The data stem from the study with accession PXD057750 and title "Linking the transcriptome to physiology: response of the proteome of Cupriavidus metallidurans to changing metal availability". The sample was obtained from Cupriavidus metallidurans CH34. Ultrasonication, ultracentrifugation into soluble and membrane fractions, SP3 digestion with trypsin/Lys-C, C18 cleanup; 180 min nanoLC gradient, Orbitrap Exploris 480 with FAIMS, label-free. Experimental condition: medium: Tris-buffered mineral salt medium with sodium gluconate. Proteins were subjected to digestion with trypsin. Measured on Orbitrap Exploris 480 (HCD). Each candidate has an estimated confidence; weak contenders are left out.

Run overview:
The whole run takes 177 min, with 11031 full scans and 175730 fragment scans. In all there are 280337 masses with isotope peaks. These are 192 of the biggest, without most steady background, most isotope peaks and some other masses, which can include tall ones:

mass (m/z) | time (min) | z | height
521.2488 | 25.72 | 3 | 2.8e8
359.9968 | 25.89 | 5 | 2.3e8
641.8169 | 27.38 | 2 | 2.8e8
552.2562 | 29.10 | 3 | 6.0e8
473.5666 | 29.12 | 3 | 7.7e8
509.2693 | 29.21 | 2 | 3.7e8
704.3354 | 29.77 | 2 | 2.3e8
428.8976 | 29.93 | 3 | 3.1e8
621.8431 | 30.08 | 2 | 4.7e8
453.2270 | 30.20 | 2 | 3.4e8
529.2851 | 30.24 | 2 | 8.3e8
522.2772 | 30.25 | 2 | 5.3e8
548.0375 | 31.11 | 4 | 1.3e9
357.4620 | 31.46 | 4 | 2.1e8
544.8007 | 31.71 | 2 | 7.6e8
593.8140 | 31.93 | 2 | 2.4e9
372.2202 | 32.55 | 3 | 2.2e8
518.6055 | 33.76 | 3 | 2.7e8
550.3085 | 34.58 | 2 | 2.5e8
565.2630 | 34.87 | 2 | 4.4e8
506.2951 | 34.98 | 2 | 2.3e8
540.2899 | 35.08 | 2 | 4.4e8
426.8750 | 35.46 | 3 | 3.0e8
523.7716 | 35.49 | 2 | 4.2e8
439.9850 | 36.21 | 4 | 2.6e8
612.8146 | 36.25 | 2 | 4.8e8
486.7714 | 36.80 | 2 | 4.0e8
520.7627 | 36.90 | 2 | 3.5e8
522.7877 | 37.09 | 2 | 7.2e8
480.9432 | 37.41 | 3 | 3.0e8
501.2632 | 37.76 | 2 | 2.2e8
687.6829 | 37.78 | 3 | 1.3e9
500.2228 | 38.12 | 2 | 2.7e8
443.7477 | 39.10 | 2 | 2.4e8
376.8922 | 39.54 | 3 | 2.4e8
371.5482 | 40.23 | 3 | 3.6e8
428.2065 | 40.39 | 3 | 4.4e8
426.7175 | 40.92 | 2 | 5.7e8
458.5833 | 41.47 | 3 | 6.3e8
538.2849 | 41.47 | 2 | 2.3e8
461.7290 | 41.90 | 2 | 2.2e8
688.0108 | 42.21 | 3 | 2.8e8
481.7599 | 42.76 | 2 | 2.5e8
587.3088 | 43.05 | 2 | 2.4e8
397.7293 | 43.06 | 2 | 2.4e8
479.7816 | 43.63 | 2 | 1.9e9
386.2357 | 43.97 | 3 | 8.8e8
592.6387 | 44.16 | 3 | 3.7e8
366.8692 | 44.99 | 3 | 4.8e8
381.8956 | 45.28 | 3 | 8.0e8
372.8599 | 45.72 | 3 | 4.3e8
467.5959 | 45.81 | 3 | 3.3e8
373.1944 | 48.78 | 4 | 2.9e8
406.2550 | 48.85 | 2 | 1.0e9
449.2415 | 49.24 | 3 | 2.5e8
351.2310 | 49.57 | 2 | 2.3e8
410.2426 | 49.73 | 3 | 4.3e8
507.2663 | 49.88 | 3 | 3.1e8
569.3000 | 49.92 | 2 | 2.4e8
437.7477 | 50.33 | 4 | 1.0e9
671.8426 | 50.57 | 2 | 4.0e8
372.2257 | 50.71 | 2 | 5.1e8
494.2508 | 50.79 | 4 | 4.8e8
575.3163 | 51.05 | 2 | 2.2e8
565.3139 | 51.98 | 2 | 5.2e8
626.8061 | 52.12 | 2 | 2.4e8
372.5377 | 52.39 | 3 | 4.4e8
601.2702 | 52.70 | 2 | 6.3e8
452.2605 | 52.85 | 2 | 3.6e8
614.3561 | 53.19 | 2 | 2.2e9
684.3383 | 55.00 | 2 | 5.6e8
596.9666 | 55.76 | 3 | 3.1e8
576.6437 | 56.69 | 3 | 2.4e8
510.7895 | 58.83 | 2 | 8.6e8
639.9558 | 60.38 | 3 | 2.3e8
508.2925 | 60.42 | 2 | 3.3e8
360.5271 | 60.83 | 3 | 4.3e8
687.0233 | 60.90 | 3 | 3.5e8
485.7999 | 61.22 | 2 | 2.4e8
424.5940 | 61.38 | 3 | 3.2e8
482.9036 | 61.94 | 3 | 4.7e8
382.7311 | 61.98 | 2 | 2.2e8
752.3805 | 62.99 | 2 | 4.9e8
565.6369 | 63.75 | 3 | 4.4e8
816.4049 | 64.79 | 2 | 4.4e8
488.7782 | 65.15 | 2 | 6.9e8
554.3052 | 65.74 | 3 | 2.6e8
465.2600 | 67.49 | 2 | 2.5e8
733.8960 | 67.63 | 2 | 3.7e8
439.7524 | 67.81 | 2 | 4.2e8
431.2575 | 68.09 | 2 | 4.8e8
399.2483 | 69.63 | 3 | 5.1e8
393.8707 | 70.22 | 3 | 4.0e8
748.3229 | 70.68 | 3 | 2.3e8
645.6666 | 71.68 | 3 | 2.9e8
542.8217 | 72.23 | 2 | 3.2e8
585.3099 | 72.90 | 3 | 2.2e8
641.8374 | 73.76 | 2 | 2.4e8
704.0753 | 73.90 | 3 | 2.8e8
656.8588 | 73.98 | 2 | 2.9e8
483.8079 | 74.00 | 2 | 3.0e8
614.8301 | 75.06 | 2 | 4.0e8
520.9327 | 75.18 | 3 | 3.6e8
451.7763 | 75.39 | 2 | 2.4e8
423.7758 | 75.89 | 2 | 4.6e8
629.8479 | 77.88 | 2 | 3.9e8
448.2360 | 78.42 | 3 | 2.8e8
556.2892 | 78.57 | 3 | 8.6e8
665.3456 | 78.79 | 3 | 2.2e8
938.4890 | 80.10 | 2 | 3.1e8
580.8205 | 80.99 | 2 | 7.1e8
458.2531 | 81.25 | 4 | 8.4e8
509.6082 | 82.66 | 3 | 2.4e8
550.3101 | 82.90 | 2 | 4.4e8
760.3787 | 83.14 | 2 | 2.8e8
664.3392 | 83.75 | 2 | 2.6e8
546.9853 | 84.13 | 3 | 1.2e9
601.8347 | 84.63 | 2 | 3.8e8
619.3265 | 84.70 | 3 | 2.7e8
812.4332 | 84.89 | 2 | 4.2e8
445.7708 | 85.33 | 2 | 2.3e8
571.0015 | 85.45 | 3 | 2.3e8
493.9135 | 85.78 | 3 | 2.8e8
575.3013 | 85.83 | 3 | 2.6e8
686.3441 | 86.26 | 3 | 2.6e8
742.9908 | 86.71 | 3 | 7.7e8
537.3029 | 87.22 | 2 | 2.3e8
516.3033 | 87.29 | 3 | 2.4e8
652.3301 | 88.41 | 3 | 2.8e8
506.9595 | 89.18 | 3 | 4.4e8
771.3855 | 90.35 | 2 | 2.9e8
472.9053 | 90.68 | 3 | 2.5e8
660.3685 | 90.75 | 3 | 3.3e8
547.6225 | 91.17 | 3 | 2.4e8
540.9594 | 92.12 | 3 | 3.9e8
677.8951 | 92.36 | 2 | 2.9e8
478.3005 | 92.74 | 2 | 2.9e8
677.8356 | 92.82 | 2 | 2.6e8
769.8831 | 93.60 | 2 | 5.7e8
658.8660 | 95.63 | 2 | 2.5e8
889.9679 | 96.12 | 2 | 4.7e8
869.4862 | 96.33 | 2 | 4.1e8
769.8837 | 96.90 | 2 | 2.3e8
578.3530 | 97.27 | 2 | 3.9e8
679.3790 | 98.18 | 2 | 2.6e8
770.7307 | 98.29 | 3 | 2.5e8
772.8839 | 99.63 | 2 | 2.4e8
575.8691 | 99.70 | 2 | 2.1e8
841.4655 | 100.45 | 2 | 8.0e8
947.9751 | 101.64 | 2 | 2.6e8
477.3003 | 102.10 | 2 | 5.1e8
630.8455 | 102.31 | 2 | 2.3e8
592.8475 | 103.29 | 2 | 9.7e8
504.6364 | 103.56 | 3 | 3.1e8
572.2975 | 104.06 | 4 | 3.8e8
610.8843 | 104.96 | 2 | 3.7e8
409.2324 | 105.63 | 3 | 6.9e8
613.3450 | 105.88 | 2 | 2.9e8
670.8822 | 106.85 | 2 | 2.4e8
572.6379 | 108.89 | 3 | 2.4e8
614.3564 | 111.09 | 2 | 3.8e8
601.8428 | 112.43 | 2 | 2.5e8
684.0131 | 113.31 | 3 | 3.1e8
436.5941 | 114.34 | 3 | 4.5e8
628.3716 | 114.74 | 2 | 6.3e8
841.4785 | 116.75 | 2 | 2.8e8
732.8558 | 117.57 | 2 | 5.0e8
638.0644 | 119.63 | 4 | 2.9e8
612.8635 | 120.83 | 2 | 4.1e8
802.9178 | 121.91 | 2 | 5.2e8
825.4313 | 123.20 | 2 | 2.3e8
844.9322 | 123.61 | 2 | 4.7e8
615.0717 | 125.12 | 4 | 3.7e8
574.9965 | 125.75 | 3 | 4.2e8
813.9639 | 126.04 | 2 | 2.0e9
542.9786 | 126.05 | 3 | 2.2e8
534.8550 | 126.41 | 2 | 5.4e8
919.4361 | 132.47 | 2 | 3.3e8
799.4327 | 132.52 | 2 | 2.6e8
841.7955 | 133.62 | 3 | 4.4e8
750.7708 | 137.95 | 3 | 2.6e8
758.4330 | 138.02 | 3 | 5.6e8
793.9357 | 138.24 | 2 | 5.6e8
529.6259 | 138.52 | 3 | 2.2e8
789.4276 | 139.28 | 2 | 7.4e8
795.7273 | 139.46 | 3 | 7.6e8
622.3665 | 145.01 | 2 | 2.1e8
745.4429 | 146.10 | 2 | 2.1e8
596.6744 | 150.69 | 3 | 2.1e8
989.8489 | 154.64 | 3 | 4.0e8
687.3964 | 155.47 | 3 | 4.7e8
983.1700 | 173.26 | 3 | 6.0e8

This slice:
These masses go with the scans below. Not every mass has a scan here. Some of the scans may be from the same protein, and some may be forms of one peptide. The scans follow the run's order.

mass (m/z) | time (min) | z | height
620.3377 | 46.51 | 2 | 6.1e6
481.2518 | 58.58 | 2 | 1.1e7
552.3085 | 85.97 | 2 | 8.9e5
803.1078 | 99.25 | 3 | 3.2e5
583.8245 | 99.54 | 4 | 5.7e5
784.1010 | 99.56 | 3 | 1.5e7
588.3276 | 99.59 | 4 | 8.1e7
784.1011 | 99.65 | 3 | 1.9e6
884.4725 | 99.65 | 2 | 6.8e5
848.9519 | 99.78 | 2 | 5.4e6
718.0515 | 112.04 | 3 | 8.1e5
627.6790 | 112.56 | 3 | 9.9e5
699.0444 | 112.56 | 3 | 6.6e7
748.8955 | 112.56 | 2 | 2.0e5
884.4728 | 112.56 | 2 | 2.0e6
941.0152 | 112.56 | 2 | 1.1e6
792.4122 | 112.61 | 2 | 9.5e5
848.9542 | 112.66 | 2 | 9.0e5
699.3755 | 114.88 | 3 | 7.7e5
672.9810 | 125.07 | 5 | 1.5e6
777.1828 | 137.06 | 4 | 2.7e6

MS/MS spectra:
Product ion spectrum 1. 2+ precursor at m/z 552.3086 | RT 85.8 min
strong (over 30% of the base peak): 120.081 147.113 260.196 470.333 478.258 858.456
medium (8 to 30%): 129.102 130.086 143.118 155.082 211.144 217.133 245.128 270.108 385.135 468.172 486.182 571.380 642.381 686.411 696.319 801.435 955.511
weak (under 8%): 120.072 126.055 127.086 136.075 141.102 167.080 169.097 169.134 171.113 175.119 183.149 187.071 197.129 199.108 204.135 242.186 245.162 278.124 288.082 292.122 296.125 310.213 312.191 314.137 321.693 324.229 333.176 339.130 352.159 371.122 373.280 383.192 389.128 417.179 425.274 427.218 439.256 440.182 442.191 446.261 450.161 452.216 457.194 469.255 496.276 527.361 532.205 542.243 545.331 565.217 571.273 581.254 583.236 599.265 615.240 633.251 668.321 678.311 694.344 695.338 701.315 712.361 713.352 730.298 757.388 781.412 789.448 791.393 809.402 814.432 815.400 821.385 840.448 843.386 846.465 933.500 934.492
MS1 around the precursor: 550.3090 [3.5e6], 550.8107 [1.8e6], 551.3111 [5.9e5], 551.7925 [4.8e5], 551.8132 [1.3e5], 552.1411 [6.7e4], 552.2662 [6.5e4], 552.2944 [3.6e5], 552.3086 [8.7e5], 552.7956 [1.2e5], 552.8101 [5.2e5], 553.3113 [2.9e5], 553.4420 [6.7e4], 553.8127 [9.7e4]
Peak labels: {"y(1)": 147.113, "y(2)": 204.135, "y(3)": 333.176, "y(4)": 446.261, "y(5)": 545.331, "y(6)": 642.381, "y(6)++": 321.693, "y(7)": 789.448, "y(8)": 846.465, "y(9)": 933.500, "b(2)": 171.113, "y(1)-H2O": 129.102, "y(1)-NH3": 130.086, "a(2)": 143.118, "int(PVL)": 310.213, "int(PVLE)": 439.256, "int(PVLEG)": 496.276, "immonium F": 120.081}
Proposed sequence: GISGFPVLEGK (confidence 0.99)
Source protein: Inosine-5'-monophosphate dehydrogenase (guaB, Q1LND2)

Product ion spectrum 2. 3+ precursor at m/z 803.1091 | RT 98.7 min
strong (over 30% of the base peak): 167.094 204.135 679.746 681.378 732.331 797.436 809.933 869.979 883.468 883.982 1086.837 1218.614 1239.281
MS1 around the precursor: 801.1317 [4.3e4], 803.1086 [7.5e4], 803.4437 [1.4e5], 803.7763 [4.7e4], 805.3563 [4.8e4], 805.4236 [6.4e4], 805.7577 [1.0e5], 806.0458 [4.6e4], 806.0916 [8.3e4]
Peak labels: nothing assigned
Proposed sequence: unknown

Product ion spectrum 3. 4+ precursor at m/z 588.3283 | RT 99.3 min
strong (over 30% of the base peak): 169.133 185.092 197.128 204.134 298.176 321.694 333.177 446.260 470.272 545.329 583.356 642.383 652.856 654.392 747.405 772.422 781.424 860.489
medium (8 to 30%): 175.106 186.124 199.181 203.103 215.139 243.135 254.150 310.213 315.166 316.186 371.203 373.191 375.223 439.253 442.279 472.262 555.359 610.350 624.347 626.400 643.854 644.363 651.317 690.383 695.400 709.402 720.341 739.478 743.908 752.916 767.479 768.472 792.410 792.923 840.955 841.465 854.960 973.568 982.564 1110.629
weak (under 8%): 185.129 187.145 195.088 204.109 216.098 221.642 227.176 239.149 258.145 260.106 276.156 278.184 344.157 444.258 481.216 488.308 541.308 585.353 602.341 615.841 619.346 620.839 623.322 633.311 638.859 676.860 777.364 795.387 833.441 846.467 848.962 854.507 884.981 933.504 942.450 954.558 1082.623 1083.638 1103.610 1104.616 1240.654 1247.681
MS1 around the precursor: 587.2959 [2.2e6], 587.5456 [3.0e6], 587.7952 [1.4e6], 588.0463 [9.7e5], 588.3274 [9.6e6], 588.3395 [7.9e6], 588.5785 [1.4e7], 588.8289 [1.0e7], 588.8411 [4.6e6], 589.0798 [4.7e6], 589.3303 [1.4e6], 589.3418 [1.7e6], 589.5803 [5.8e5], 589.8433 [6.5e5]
Against scan 1, this peptide measures about 1246.68 Da heavier. Recurring here: scan 1's y(2), y(3), y(4), y(5), y(6), y(6)++, y(8) and y(9).
Peak labels: {"y(2)": 204.134, "y(3)": 333.177, "y(4)": 446.260, "y(5)": 545.329, "y(6)": 642.383, "y(6)++": 321.694, "y(8)": 846.467, "y(9)": 933.504, "y(11)": 1103.610, "y(12)": 1240.654, "y(12)++": 620.839, "y(15)++": 792.410, "y(16)++": 848.962, "b(3)": 371.203, "b(4)": 470.272, "b(5)": 583.356, "b(6)": 654.392, "b(7)": 767.479, "b(8)": 854.507, "b(9)": 982.564, "b(10)": 1110.629, "b(11)": 1247.681, "b(11)++": 624.347, "b(12)++": 652.856, "b(13)++": 709.402, "b(14)++": 752.916, "b(15)++": 781.424, "b(16)++": 854.960, "y(2)-H2O": 186.124, "y(3)-H2O": 315.166, "y(7)-NH3": 772.422, "b(2)-NH3": 239.149, "b(11)-NH3++": 615.841, "b(12)-H2O++": 643.854, "b(14)-H2O++": 743.908, "a(4)": 442.279, "a(5)": 555.359, "a(6)": 626.400, "a(7)": 739.478, "int(PV-CO)": 169.133, "int(IA)": 185.129, "int(HG)": 195.088, "int(PV)": 197.128, "int(LE-CO)": 215.139, "int(SQ)": 216.098, "int(LE)": 243.135, "int(GIS)": 258.145, "int(PVL)": 310.213, "int(SQQ)": 344.157, "int(PVLE)": 439.253, "int(SQQH)": 481.216, "y(11) isotope": 1104.616}
Proposed sequence: VRDVIALSQQHGISGFPVLEGK (confidence 0.99)
Source protein: Inosine-5'-monophosphate dehydrogenase (guaB, Q1LND2)
Probably co-isolated: TTLIGAMLVEK [z=2] - b(2) 203.103, y(2) 276.156, b(3) 316.186, y(3) 375.223, y(4) 488.308, y(5) 619.346, y(6) 690.383, y(7) 747.405, y(8) 860.489

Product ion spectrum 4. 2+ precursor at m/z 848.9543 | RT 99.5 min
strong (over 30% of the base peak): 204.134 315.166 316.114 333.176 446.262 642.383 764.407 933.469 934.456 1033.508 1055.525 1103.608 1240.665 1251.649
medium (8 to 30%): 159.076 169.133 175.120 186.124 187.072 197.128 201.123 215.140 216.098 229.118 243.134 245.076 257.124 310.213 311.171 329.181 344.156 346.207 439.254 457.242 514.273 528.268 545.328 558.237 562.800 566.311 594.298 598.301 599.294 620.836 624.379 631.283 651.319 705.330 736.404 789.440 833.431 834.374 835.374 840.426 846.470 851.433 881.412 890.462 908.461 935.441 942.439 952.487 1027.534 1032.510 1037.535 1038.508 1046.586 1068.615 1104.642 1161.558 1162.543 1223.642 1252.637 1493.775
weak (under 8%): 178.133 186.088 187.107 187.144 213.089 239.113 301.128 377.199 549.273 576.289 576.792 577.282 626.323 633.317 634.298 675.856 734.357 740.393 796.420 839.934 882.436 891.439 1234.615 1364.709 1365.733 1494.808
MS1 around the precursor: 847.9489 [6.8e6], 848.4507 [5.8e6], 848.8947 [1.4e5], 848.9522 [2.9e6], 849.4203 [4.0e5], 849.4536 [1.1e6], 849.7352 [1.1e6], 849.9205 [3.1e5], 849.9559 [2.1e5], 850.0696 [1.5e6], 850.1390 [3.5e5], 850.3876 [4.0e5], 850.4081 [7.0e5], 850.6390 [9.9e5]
Compared with scan 1, the neutral mass is about 593.29 Da heavier. Recurring here: that scan's y(2), y(3), y(4), y(5), y(6) and y(8). Moved by the same mass: scan 1's b(2) to 764.407 (b(7) here).
Peak labels: {"y(2)": 204.134, "y(3)": 333.176, "y(4)": 446.262, "y(5)": 545.328, "y(6)": 642.383, "y(8)": 846.470, "y(10)": 1046.586, "y(11)": 1103.608, "y(12)": 1240.665, "y(12)++": 620.836, "b(2)": 201.123, "b(3)": 329.181, "b(4)": 457.242, "b(5)": 594.298, "b(6)": 651.319, "b(7)": 764.407, "b(8)": 851.433, "b(9)": 908.461, "b(10)": 1055.525, "b(10)++": 528.268, "b(11)++": 576.792, "b(12)": 1251.649, "b(12)++": 626.323, "b(14)": 1493.775, "y(2)-H2O": 186.124, "y(2)-NH3": 187.107, "y(3)-H2O": 315.166, "y(12)-NH3": 1223.642, "y(13)-H2O++": 675.856, "b(3)-H2O": 311.171, "b(5)-H2O": 576.289, "b(6)-NH3": 634.298, "b(8)-H2O": 833.431, "b(10)-NH3": 1038.508, "b(12)-NH3": 1234.615, "a(7)": 736.404, "a(10)": 1027.534, "int(EG-CO)": 159.076, "int(PV-CO)": 169.133, "int(EG)": 187.072, "int(PV)": 197.128, "int(LE-CO)": 215.140, "int(SQ)": 216.098, "int(LE)": 243.134, "int(QQ)": 257.124, "int(PVL)": 310.213, "int(SQQ)": 344.156, "int(PVLE)": 439.254}
Proposed sequence: LSQQHGISGFPVLEGK (confidence 0.99)
Source protein: Inosine-5'-monophosphate dehydrogenase (guaB, Q1LND2)

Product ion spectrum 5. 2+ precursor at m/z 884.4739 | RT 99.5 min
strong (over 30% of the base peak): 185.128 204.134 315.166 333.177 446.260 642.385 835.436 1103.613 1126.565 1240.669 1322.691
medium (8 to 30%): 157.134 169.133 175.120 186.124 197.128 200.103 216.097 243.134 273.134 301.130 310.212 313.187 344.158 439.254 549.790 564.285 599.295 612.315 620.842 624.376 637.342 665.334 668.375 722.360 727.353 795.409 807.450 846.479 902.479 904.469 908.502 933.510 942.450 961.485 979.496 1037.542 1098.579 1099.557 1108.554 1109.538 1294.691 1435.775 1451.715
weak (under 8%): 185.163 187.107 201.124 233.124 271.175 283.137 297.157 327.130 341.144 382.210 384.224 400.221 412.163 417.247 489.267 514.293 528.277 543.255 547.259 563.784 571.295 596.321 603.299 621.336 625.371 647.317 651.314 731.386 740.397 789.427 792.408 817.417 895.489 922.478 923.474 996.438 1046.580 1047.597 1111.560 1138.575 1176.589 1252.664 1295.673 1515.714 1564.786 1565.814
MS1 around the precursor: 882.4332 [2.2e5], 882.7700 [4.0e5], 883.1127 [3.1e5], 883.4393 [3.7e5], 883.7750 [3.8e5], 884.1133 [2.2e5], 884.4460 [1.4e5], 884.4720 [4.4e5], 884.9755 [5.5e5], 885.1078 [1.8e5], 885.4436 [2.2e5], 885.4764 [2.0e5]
Against scan 4, the neutral mass is about 71.04 Da heavier. The peaks in common include scan 4's y(3), y(4), y(6), y(8), y(10), y(11), y(12) and y(12)++. Moved by the same mass: scan 4's b(3) to 400.221 (b(4) here), b(4) to 528.277 (b(5) here), b(5) to 665.334 (b(6) here), b(6) to 722.360 (b(7) here), b(7) to 835.436 (b(8) here).
Peak labels: {"y(2)": 204.134, "y(3)": 333.177, "y(4)": 446.260, "y(6)": 642.385, "y(8)": 846.479, "y(9)": 933.510, "y(10)": 1046.580, "y(11)": 1103.613, "y(12)": 1240.669, "y(12)++": 620.842, "y(15)++": 792.408, "b(2)": 185.128, "b(4)": 400.221, "b(5)": 528.277, "b(6)": 665.334, "b(7)": 722.360, "b(8)": 835.436, "b(9)": 922.478, "b(10)": 979.496, "b(11)": 1126.565, "b(11)++": 563.784, "b(12)++": 612.315, "b(13)": 1322.691, "b(14)": 1435.775, "b(15)": 1564.786, "y(2)-H2O": 186.124, "y(2)-NH3": 187.107, "y(3)-H2O": 315.166, "y(6)-H2O": 624.376, "y(14)-NH3++": 740.397, "y(15)-H2O": 1565.814, "b(4)-H2O": 382.210, "b(6)-H2O": 647.317, "b(8)-H2O": 817.417, "b(9)-H2O": 904.469, "b(10)-H2O": 961.485, "b(11)-H2O": 1108.554, "b(11)-NH3": 1109.538, "b(12)-H2O++": 603.299, "a(2)": 157.134, "a(6)": 637.342, "a(8)": 807.450, "a(13)": 1294.691, "int(PV-CO)": 169.133, "int(PV)": 197.128, "int(LS)": 201.124, "int(SQ)": 216.097, "int(LE)": 243.134, "int(PVL)": 310.212, "int(SQQ)": 344.158, "int(PVLE)": 439.254, "b(9) isotope": 923.474}
Proposed sequence: ALSQQHGISGFPVLEGK (confidence 0.99)
Source protein: Inosine-5'-monophosphate dehydrogenase (guaB, Q1LND2)

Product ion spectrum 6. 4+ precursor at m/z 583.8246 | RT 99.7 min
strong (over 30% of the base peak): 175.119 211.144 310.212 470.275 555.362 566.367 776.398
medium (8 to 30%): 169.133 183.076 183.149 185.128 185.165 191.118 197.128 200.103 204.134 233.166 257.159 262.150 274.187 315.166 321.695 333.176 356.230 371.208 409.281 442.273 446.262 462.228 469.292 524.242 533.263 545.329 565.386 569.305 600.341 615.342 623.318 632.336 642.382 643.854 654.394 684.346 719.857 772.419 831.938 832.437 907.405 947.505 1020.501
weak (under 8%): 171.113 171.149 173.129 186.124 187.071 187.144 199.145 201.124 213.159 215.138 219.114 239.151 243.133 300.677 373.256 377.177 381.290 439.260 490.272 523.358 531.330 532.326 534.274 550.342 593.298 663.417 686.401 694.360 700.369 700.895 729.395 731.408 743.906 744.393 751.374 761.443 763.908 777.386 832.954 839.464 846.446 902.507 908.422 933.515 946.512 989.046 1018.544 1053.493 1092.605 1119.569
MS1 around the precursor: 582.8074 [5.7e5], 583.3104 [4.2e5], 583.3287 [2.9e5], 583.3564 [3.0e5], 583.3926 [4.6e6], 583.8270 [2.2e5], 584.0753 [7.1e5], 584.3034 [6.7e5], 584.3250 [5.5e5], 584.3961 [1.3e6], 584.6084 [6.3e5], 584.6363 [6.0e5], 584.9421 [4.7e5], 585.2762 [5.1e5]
Relative to scan 3, the neutral mass is about 18.01 Da lighter. Shared peaks include scan 3's b(6), y(2), y(3), y(4), y(5), y(6), y(6)++ and y(9). Moved by the same mass, divided by the ion's charge: that scan's b(10) to 1092.605, b(11)++ to 615.342, b(12)++ to 643.854, b(14)++ to 743.906, b(15)++ to 772.419.
Peak labels: {"y(2)": 204.134, "y(3)": 333.176, "y(4)": 446.262, "y(5)": 545.329, "y(6)": 642.382, "y(6)++": 321.695, "y(9)": 933.515, "b(3)": 371.208, "b(4)": 470.275, "b(6)": 654.394, "b(10)": 1092.605, "b(11)++": 615.342, "b(12)++": 643.854, "b(14)++": 743.906, "b(15)++": 772.419, "b(21)+++": 729.395, "y(2)-H2O": 186.124, "y(3)-H2O": 315.166, "b(2)-NH3": 239.151, "b(15)-NH3++": 763.908}
Proposed sequence: VRDVIALS(-h2o)QQHGISGFPVLEGK (confidence 0.85)
Source protein: Inosine-5'-monophosphate dehydrogenase (guaB, Q1LND2)

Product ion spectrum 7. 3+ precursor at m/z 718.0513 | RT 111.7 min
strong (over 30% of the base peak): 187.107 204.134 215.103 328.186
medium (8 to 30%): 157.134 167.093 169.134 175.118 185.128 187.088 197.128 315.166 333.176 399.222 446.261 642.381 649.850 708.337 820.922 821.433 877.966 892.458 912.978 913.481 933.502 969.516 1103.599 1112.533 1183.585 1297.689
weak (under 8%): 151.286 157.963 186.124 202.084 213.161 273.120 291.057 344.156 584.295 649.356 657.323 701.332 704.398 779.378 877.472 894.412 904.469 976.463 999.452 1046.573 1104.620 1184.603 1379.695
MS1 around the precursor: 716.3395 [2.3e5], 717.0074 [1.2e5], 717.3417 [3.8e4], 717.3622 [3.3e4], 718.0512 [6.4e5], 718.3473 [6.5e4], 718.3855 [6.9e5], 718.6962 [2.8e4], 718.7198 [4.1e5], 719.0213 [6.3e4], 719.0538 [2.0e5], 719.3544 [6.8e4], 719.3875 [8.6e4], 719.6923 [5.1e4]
Compared with scan 3, this peptide measures about 198.15 Da lighter. The peaks in common include scan 3's y(2), y(3), y(4), y(6), y(9) and y(11).
Peak labels: {"y(2)": 204.134, "y(3)": 333.176, "y(3)++": 167.093, "y(4)": 446.261, "y(6)": 642.381, "y(9)": 933.502, "y(11)": 1103.599, "y(12)": 1297.689, "y(12)++": 649.356, "y(15)++": 820.922, "y(16)++": 877.472, "y(17)++": 912.978, "y(18)++": 969.516, "b(2)": 215.103, "b(3)": 328.186, "b(4)": 399.222, "y(2)-H2O": 186.124, "y(3)-H2O": 315.166, "y(17)-NH3++": 904.469, "a(2)": 187.107, "int(IA-CO)": 157.134, "int(PV-CO)": 169.134, "int(IA)": 185.128, "int(PV)": 197.128, "int(VI)": 213.161, "int(SQQ)": 344.156, "y(16)++ isotope": 877.966, "y(17)++ isotope": 913.481}
Proposed sequence: DVIALSQQH(cam)GISGFPVLEGK (confidence 0.75)
Source protein: Inosine-5'-monophosphate dehydrogenase (guaB, Q1LND2), if the peptide is right

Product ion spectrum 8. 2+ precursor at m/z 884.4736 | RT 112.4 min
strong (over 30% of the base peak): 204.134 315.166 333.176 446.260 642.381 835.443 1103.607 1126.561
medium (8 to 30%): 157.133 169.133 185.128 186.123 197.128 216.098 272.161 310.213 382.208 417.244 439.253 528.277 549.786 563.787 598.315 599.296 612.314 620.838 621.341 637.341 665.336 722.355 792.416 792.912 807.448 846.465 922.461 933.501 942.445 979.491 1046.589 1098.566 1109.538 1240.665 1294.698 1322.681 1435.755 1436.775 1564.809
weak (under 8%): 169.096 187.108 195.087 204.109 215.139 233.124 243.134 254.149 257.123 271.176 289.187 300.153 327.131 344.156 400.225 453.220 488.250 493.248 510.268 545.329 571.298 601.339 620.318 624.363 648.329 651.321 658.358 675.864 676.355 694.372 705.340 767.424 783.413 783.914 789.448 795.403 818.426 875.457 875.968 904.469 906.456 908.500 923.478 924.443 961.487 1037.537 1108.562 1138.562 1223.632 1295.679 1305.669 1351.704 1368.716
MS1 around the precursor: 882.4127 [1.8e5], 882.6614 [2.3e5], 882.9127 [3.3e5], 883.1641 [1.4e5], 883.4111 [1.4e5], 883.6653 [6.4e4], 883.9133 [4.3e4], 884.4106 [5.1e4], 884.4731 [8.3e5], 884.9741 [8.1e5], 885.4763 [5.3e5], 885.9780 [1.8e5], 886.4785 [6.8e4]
Same precursor as scan 5, but 13 min later. Shared peaks include that scan's y(6), y(8), y(9), y(10), y(11), y(12), y(12)++ and y(15)++.
Peak labels: {"y(2)": 204.134, "y(3)": 333.176, "y(4)": 446.260, "y(5)": 545.329, "y(6)": 642.381, "y(7)": 789.448, "y(8)": 846.465, "y(9)": 933.501, "y(10)": 1046.589, "y(11)": 1103.607, "y(12)": 1240.665, "y(12)++": 620.838, "y(13)": 1368.716, "y(15)++": 792.416, "b(2)": 185.128, "b(3)": 272.161, "b(5)": 528.277, "b(6)": 665.336, "b(7)": 722.355, "b(8)": 835.443, "b(10)": 979.491, "b(11)": 1126.561, "b(11)++": 563.787, "b(12)++": 612.314, "b(13)": 1322.681, "b(14)": 1435.755, "b(15)": 1564.809, "y(2)-H2O": 186.123, "y(2)-NH3": 187.108, "y(3)-H2O": 315.166, "y(13)-NH3": 1351.704, "y(13)-H2O++": 675.864, "y(13)-NH3++": 676.355, "y(15)-H2O++": 783.413, "b(3)-H2O": 254.149, "b(4)-H2O": 382.208, "b(5)-H2O": 510.268, "b(9)-H2O": 904.469, "b(10)-H2O": 961.487, "b(11)-H2O": 1108.562, "b(11)-NH3": 1109.538, "b(13)-NH3": 1305.669, "a(2)": 157.133, "a(6)": 637.341, "a(8)": 807.448, "a(11)": 1098.566, "precursor-H2O++": 875.457, "int(PV-CO)": 169.133, "int(HG)": 195.087, "int(PV)": 197.128, "int(LE-CO)": 215.139, "int(SQ)": 216.098, "int(LE)": 243.134, "int(QQ)": 257.123, "int(LEG)": 300.153, "int(PVL)": 310.213, "int(SQQ)": 344.156, "int(PVLE)": 439.253, "y(12)++ isotope": 621.341, "y(15)-H2O++ isotope": 783.914, "y(15)++ isotope": 792.912}
Proposed sequence: ALSQQHGISGFPVLEGK (confidence 0.99)
Source protein: Inosine-5'-monophosphate dehydrogenase (guaB, Q1LND2)

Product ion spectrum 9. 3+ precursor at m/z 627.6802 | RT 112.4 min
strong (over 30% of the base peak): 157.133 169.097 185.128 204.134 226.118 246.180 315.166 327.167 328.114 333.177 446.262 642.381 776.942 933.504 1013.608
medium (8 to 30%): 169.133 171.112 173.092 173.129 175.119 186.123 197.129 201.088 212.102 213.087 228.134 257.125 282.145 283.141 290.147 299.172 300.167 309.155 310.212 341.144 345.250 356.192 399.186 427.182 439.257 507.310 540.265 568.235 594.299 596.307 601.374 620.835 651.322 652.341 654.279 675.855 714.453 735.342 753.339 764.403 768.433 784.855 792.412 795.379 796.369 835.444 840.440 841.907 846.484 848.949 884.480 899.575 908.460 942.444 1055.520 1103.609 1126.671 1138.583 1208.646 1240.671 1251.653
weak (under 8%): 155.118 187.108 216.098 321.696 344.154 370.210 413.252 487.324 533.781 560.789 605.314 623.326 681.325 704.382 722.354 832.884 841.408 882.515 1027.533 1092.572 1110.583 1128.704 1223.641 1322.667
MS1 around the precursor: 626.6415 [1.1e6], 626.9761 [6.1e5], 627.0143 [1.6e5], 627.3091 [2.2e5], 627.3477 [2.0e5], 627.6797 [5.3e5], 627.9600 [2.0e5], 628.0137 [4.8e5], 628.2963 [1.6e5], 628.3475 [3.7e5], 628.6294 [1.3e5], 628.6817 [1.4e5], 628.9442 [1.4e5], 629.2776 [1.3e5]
Relative to scan 5, the neutral mass is about 113.09 Da heavier. The peaks in common include scan 5's y(3), y(4), y(6), y(9), y(11), y(12), y(12)++ and y(15)++. Shifted by that mass: scan 5's b(7) to 835.444 (b(8) here), b(10) to 1092.572 (b(11) here).
Peak labels: {"y(2)": 204.134, "y(3)": 333.177, "y(4)": 446.262, "y(6)": 642.381, "y(6)++": 321.696, "y(9)": 933.504, "y(11)": 1103.609, "y(12)": 1240.671, "y(12)++": 620.835, "y(15)++": 792.412, "y(16)++": 848.949, "y(17)++": 884.480, "b(2)": 185.128, "b(8)": 835.444, "b(11)": 1092.572, "y(2)-H2O": 186.123, "y(2)-NH3": 187.108, "y(3)-H2O": 315.166, "y(12)-NH3": 1223.641, "y(13)-H2O++": 675.855, "y(16)-NH3++": 840.440, "a(2)": 157.133, "int(PVL)": 310.212, "int(SQQ)": 344.154, "int(PVLE)": 439.257}
Proposed sequence: IALSQQHGISGFPVLEGK (confidence 0.99)
Source protein: Inosine-5'-monophosphate dehydrogenase (guaB, Q1LND2)

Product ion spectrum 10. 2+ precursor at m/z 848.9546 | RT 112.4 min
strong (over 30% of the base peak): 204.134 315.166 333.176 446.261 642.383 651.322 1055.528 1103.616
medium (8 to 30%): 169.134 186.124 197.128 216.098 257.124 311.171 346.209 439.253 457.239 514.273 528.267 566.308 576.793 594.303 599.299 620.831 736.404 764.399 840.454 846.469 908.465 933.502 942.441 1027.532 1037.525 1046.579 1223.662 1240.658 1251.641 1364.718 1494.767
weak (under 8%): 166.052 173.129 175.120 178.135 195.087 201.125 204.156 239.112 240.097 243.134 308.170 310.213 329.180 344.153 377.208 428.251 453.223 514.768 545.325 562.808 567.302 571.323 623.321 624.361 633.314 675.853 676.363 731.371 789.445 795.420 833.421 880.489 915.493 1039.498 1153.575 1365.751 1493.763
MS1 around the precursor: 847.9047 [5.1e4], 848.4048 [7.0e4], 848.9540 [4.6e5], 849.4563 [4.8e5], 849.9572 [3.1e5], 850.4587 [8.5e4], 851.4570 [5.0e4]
The same precursor as scan 4, but 13 min later. Shared peaks include that scan's y(4), y(5), y(6), y(8), y(10), y(11), y(12) and y(12)++.
Peak labels: {"y(2)": 204.134, "y(3)": 333.176, "y(4)": 446.261, "y(5)": 545.325, "y(6)": 642.383, "y(7)": 789.445, "y(8)": 846.469, "y(9)": 933.502, "y(10)": 1046.579, "y(11)": 1103.616, "y(12)": 1240.658, "y(12)++": 620.831, "b(2)": 201.125, "b(3)": 329.180, "b(4)": 457.239, "b(5)": 594.303, "b(6)": 651.322, "b(7)": 764.399, "b(9)": 908.465, "b(10)": 1055.528, "b(10)++": 528.267, "b(11)++": 576.793, "b(12)": 1251.641, "b(13)": 1364.718, "b(14)": 1493.763, "y(2)-H2O": 186.124, "y(3)-H2O": 315.166, "y(4)-H2O": 428.251, "y(6)-H2O": 624.361, "y(9)-H2O": 915.493, "y(12)-NH3": 1223.662, "y(13)-H2O++": 675.853, "y(13)-NH3++": 676.363, "b(3)-H2O": 311.171, "b(6)-H2O": 633.314, "b(8)-H2O": 833.421, "b(10)-H2O": 1037.525, "a(2)": 173.129, "a(6)": 623.321, "a(7)": 736.404, "a(10)": 1027.532, "precursor-NH3++": 840.454, "int(PV-CO)": 169.134, "int(HG)": 195.087, "int(PV)": 197.128, "int(SQ)": 216.098, "int(LE)": 243.134, "int(QQ)": 257.124, "int(HGI)": 308.170, "int(PVL)": 310.213, "int(SQQ)": 344.153, "int(PVLE)": 439.253, "b(14) isotope": 1494.767}
Proposed sequence: LSQQHGISGFPVLEGK (confidence 0.99)
Source protein: Inosine-5'-monophosphate dehydrogenase (guaB, Q1LND2)

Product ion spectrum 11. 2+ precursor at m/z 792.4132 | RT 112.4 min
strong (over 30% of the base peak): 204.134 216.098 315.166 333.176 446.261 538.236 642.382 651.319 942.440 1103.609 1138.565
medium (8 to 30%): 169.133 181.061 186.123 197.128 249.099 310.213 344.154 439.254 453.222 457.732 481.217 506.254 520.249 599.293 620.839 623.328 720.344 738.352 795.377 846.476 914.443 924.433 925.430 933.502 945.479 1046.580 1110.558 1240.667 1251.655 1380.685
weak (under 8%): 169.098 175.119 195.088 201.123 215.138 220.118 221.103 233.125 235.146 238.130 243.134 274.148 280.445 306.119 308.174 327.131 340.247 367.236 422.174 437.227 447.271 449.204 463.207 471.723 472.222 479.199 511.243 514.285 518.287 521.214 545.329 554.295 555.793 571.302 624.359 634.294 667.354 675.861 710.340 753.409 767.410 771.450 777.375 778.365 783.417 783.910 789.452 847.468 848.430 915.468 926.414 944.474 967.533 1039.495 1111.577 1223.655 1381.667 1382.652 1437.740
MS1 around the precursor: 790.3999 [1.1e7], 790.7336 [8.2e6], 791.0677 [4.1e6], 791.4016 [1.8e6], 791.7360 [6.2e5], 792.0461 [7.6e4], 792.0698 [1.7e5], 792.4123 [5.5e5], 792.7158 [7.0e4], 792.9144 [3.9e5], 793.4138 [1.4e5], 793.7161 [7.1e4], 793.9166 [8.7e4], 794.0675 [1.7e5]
Compared with scan 4, this peptide measures about 113.08 Da lighter. Shared peaks include that scan's y(4), y(5), y(6), y(8), y(10), y(11), y(12) and y(12)++. Shifted by that mass: that scan's b(3) to 216.098 (b(2) here), b(4) to 344.154 (b(3) here), b(5) to 481.217 (b(4) here), b(6) to 538.236 (b(5) here), b(7) to 651.319 (b(6) here).
Peak labels: {"y(2)": 204.134, "y(3)": 333.176, "y(4)": 446.261, "y(5)": 545.329, "y(6)": 642.382, "y(7)": 789.452, "y(8)": 846.476, "y(9)": 933.502, "y(10)": 1046.580, "y(11)": 1103.609, "y(12)": 1240.667, "y(12)++": 620.839, "b(2)": 216.098, "b(3)": 344.154, "b(4)": 481.217, "b(5)": 538.236, "b(6)": 651.319, "b(7)": 738.352, "b(8)": 795.377, "b(9)": 942.440, "b(9)++": 471.723, "b(10)": 1039.495, "b(10)++": 520.249, "b(11)": 1138.565, "b(12)": 1251.655, "b(13)": 1380.685, "y(2)-H2O": 186.123, "y(3)-H2O": 315.166, "y(13)-H2O++": 675.861, "b(3)-NH3": 327.131, "b(4)-H2O": 463.207, "b(5)-NH3": 521.214, "b(6)-NH3": 634.294, "b(7)-H2O": 720.344, "b(9)-H2O": 924.433, "b(10)-H2O++": 511.243, "a(4)": 453.222, "a(6)": 623.328, "a(9)": 914.443, "a(12)": 1223.655, "int(PV-CO)": 169.133, "int(HG)": 195.088, "int(PV)": 197.128, "int(IS)": 201.123, "int(LE-CO)": 215.138, "int(LE)": 243.134, "int(HGI)": 308.174, "int(PVL)": 310.213, "int(PVLE)": 439.254}
Proposed sequence: SQQHGISGFPVLEGK (confidence 0.99)
Source protein: Inosine-5'-monophosphate dehydrogenase (guaB, Q1LND2)

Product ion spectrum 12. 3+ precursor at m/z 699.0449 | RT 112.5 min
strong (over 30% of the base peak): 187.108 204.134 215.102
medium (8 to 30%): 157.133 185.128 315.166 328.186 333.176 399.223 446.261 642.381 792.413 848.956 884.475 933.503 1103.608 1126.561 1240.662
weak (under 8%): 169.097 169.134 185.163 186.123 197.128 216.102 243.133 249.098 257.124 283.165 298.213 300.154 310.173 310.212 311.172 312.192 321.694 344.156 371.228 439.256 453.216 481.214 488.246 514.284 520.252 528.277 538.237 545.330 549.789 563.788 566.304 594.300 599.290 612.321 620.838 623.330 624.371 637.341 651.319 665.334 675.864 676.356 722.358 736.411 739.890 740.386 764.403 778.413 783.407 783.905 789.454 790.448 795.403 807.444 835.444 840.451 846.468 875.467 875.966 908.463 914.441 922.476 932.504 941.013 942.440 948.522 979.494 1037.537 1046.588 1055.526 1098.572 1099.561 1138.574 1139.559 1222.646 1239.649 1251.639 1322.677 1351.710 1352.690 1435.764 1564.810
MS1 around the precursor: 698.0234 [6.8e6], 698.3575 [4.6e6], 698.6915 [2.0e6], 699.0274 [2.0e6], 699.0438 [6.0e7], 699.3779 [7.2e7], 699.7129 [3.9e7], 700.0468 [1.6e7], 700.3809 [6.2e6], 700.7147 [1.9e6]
Relative to scan 9, this peptide measures about 214.09 Da heavier. The two peak together, so the shorter may have broken off the longer in the ion source. Recurring here: scan 9's y(6)++, y(9), y(11), y(12), y(12)++, y(15)++, y(16)++ and y(17)++. Shifted by that mass: scan 9's b(2) to 399.223 (b(4) here).
Peak labels: {"y(2)": 204.134, "y(3)": 333.176, "y(4)": 446.261, "y(5)": 545.330, "y(6)": 642.381, "y(6)++": 321.694, "y(7)": 789.454, "y(8)": 846.468, "y(9)": 933.503, "y(10)": 1046.588, "y(11)": 1103.608, "y(12)": 1240.662, "y(12)++": 620.838, "y(15)++": 792.413, "y(16)++": 848.956, "y(17)++": 884.475, "y(18)++": 941.013, "b(2)": 215.102, "b(3)": 328.186, "b(4)": 399.223, "y(2)-H2O": 186.123, "y(3)-H2O": 315.166, "y(6)-H2O": 624.371, "y(12)-H2O": 1222.646, "y(12)-NH3++": 612.321, "y(13)-NH3": 1351.710, "y(13)-H2O++": 675.864, "y(13)-NH3++": 676.356, "y(14)-H2O++": 739.890, "y(14)-NH3++": 740.386, "y(15)-H2O++": 783.407, "y(15)-NH3++": 783.905, "y(17)-H2O++": 875.467, "y(17)-NH3++": 875.966, "y(18)-NH3++": 932.504, "b(3)-H2O": 310.173, "b(9)-NH3++": 488.246, "a(2)": 187.108, "a(4)": 371.228, "int(IA-CO)": 157.133, "int(PV-CO)": 169.134, "int(IA)": 185.128, "int(PV)": 197.128, "int(LE)": 243.133, "int(QQ)": 257.124, "int(IAL)": 298.213, "int(LEG)": 300.154, "int(PVL)": 310.212, "int(SQQ)": 344.156, "int(PVLE)": 439.256, "int(SQQH)": 481.214}
Proposed sequence: DVIALSQQHGISGFPVLEGK (confidence 0.99)
Source protein: Inosine-5'-monophosphate dehydrogenase (guaB, Q1LND2)

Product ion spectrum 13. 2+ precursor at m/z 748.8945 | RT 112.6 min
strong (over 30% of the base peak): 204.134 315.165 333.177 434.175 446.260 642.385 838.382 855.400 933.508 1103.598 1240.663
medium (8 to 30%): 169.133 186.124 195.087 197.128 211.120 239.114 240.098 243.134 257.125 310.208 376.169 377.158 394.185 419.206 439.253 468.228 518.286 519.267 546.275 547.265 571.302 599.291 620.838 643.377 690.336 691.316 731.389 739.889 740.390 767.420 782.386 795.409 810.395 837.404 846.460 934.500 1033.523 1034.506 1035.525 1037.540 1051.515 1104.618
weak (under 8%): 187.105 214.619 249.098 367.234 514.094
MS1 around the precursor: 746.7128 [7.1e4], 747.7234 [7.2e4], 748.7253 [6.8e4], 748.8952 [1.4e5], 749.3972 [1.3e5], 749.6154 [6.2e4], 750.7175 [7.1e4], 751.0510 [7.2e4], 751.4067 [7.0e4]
Relative to scan 11, the neutral mass is about 87.04 Da lighter. Shared peaks include that scan's y(3), y(4), y(6), y(8), y(9), y(11), y(12) and y(12)++. Shifted by that mass: scan 11's b(4) to 394.185 (b(3) here), b(9) to 855.400 (b(8) here), b(11) to 1051.515 (b(10) here).
Peak labels: {"y(2)": 204.134, "y(3)": 333.177, "y(4)": 446.260, "y(6)": 642.385, "y(8)": 846.460, "y(9)": 933.508, "y(11)": 1103.598, "y(12)": 1240.663, "y(12)++": 620.838, "b(2)": 257.125, "b(3)": 394.185, "b(8)": 855.400, "b(10)": 1051.515, "y(2)-H2O": 186.124, "y(2)-NH3": 187.105, "y(3)-H2O": 315.165, "b(2)-H2O": 239.114, "b(2)-NH3": 240.098, "b(3)-H2O": 376.169, "b(3)-NH3": 377.158, "b(4)-NH3": 434.175, "b(5)-H2O": 546.275, "b(5)-NH3": 547.265, "b(7)-H2O": 690.336, "b(7)-NH3": 691.316, "b(8)-H2O": 837.404, "b(8)-NH3": 838.382, "b(8)-H2O++": 419.206, "b(9)-NH3++": 468.228, "b(10)-H2O": 1033.523, "b(10)-NH3": 1034.506, "precursor-H2O++": 739.889, "precursor-NH3++": 740.390, "int(PV-CO)": 169.133, "int(HG)": 195.087, "int(PV)": 197.128, "int(LE)": 243.134, "int(PVLE)": 439.253}
Proposed sequence: QQHGISGFPVLEGK (confidence 0.99)
Source protein: Inosine-5'-monophosphate dehydrogenase (guaB, Q1LND2)

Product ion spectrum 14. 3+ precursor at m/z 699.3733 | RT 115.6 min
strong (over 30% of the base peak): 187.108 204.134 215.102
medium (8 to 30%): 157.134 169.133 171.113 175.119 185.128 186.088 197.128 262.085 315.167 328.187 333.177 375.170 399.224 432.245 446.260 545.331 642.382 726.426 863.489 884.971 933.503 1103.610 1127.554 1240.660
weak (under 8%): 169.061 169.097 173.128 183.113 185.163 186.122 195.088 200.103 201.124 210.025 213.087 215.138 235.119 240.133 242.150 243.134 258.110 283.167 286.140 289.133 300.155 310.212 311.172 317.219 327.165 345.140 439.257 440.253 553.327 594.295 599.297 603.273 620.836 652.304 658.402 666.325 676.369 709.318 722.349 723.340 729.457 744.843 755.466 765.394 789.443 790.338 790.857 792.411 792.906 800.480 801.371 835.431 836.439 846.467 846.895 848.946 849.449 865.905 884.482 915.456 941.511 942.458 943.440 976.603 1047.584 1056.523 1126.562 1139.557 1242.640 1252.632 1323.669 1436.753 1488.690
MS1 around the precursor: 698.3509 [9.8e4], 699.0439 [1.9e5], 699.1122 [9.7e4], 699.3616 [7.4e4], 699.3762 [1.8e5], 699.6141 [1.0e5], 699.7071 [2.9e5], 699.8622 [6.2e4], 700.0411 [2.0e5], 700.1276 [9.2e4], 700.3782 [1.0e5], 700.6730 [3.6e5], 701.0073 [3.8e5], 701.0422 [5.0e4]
Relative to scan 12, the neutral mass is about 0.99 Da heavier. Shared peaks include that scan's y(5), y(6), y(7), y(8), y(9), y(11), y(12) and y(12)++. Shifted by that mass, divided by the ion's charge: that scan's y(15)++ to 792.906, y(16)++ to 849.449, y(17)++ to 884.971, y(18)++ to 941.511.
Peak labels: {"y(2)": 204.134, "y(3)": 333.177, "y(4)": 446.260, "y(5)": 545.331, "y(6)": 642.382, "y(7)": 789.443, "y(8)": 846.467, "y(9)": 933.503, "y(11)": 1103.610, "y(12)": 1240.660, "y(12)++": 620.836, "y(15)++": 792.906, "y(16)++": 849.449, "y(17)++": 884.971, "y(18)++": 941.511, "b(2)": 215.102, "b(3)": 328.187, "b(4)": 399.224, "y(2)-H2O": 186.122, "y(3)-H2O": 315.167, "a(2)": 187.108, "int(IA-CO)": 157.134, "int(PV-CO)": 169.133, "int(GI)": 171.113, "int(LS-CO)": 173.128, "int(LS-H2O)": 183.113, "int(IA)": 185.128, "int(HG)": 195.088, "int(PV)": 197.128, "int(LS)": 201.124, "int(LE-CO)": 215.138, "int(LE)": 243.134, "int(Q(deam)Q)": 258.110, "int(LEG)": 300.155, "int(PVL)": 310.212, "int(SQ(deam)Q)": 345.140, "int(PVLE)": 439.257}
Proposed sequence: DVIALSQ(deam)QHGISGFPVLEGK (confidence 0.55); or DVIALSQQ(deam)HGISGFPVLEGK (confidence 0.40)
Same sequence; the site is what is uncertain.
Source protein: Inosine-5'-monophosphate dehydrogenase (guaB, Q1LND2)

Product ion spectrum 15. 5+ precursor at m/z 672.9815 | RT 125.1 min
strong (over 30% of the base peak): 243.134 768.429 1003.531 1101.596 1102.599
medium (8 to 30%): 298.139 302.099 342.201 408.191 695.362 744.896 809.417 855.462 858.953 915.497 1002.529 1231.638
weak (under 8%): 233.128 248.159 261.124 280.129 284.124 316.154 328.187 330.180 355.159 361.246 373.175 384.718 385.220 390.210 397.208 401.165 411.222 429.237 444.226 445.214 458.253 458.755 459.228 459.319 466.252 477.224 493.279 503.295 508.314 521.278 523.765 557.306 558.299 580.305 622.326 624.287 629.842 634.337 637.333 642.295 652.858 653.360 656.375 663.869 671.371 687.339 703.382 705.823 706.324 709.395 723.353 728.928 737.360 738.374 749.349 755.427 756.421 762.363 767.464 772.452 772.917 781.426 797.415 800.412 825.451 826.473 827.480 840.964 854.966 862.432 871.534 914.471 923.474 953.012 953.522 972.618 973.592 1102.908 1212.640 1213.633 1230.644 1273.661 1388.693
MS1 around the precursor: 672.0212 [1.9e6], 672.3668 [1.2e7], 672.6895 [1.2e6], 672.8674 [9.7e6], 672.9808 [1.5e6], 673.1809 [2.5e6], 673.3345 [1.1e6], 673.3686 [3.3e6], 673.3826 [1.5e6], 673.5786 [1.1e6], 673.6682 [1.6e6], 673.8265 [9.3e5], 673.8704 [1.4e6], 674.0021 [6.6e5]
Peak labels: {"y(3)": 390.210, "y(4)": 503.295, "y(8)": 871.534, "y(13)++": 728.928, "b(7)": 767.464, "b(12)++": 652.858, "b(13)++": 709.395, "b(15)++": 781.426, "b(15)+++": 521.278, "b(16)++": 854.966, "b(18)++": 953.012, "b(21)++": 1102.599, "b(27)+++": 953.522, "y(6)-NH3": 656.375, "y(7)-NH3": 755.427, "y(12)-NH3++": 663.869, "b(11)-NH3": 1230.644, "b(15)-NH3++": 772.917, "b(12)++ isotope": 653.360, "b(16)++ isotope": 855.462}
Proposed sequence: VRDVIALSQQHGISGFPVLEGK(cam)TVVGIITNR (confidence 0.30)
Source protein: Inosine-5'-monophosphate dehydrogenase (guaB, Q1LND2), if the peptide is right

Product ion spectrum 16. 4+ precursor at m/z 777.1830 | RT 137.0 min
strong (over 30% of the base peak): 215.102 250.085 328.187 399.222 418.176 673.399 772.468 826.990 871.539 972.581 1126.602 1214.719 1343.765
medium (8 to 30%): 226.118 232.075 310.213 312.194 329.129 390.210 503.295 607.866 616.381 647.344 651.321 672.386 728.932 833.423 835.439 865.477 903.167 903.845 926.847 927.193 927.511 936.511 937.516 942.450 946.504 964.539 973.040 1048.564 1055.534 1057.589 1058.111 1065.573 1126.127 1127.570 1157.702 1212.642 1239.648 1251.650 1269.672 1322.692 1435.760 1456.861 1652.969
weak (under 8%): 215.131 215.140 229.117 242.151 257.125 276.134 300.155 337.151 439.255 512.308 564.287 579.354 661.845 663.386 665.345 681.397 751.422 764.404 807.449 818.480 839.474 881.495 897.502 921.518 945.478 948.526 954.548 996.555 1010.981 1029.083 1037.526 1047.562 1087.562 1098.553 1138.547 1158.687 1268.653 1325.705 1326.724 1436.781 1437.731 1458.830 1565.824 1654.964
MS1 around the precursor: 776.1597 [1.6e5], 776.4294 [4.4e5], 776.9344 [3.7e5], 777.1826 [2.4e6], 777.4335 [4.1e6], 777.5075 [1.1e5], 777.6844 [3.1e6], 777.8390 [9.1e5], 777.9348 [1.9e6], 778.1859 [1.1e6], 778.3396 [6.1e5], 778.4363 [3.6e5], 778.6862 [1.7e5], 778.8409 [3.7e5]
Compared with scan 12, the neutral mass is about 1010.59 Da heavier. Shared peaks include scan 12's b(2), b(3) and b(4). Moved by the same mass, divided by the ion's charge: that scan's y(2) to 1214.719 (y(11) here), y(3) to 1343.765 (y(12) here), y(4) to 1456.861 (y(13) here), y(6) to 1652.969 (y(15) here), y(6)++ to 826.990 (y(15)++ here).
Peak labels: {"y(3)": 390.210, "y(4)": 503.295, "y(5)": 616.381, "y(6)": 673.399, "y(7)": 772.468, "y(8)": 871.539, "y(9)": 972.581, "y(10)": 1157.702, "y(10)++": 579.354, "y(11)": 1214.719, "y(11)++": 607.866, "y(12)": 1343.765, "y(12)++": 672.386, "y(13)": 1456.861, "y(13)++": 728.932, "y(15)": 1652.969, "y(15)++": 826.990, "y(19)++": 1029.083, "y(20)++": 1057.589, "y(21)++": 1126.127, "y(24)+++": 865.477, "y(25)+++": 903.167, "y(26)+++": 926.847, "y(27)+++": 964.539, "b(2)": 215.102, "b(3)": 328.187, "b(4)": 399.222, "b(5)": 512.308, "b(18)++": 946.504, "y(12)-NH3": 1326.724, "y(12)-H2O++": 663.386, "y(15)-NH3++": 818.480, "int(IT)": 215.140, "int(QQ)": 257.125, "int(LEG)": 300.155, "int(PVL)": 310.213, "int(PVLE)": 439.255, "int(PVLEGK(cam))": 681.397}
Proposed sequence: DVIALSQQHGISGFPVLEGK(cam)TVVGIITNR (confidence 0.90)
Source protein: Inosine-5'-monophosphate dehydrogenase (guaB, Q1LND2)

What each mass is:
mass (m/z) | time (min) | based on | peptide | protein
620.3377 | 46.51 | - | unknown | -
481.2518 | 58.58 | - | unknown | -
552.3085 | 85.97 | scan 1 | GISGFPVLEGK | guaB
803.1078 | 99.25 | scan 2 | unknown | -
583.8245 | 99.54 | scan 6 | VRDVIALS(-h2o)QQHGISGFPVLEGK | guaB
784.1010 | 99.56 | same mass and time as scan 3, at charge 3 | VRDVIALSQQHGISGFPVLEGK | guaB
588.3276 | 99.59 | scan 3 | VRDVIALSQQHGISGFPVLEGK | guaB
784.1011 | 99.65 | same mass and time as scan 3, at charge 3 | VRDVIALSQQHGISGFPVLEGK | guaB
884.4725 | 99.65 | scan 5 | ALSQQHGISGFPVLEGK | guaB
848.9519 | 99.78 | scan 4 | LSQQHGISGFPVLEGK | guaB
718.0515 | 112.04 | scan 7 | DVIALSQQH(cam)GISGFPVLEGK (uncertain) | guaB, if the peptide is right
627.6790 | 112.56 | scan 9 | IALSQQHGISGFPVLEGK | guaB
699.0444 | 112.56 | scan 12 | DVIALSQQHGISGFPVLEGK | guaB
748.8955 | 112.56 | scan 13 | QQHGISGFPVLEGK | guaB
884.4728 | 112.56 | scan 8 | ALSQQHGISGFPVLEGK | guaB
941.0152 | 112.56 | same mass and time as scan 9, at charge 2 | IALSQQHGISGFPVLEGK | guaB
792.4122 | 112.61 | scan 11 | SQQHGISGFPVLEGK | guaB
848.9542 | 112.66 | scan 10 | LSQQHGISGFPVLEGK | guaB
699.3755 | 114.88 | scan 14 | DVIALSQ(deam)QHGISGFPVLEGK (site uncertain) | guaB
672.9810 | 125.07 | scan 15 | VRDVIALSQQHGISGFPVLEGK(cam)TVVGIITNR (only a guess) | guaB, if the peptide is right
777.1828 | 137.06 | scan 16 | DVIALSQQHGISGFPVLEGK(cam)TVVGIITNR | guaB

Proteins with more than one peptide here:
- Scans 1, 3, 4, 5, 6, 8, 9, 10, 11, 12, 13, 14 and 16: 9 peptides of Inosine-5'-monophosphate dehydrogenase (guaB, Q1LND2). These scans cover residues 105-135 of its 487 residues. Scans 7 and 15 may belong here too.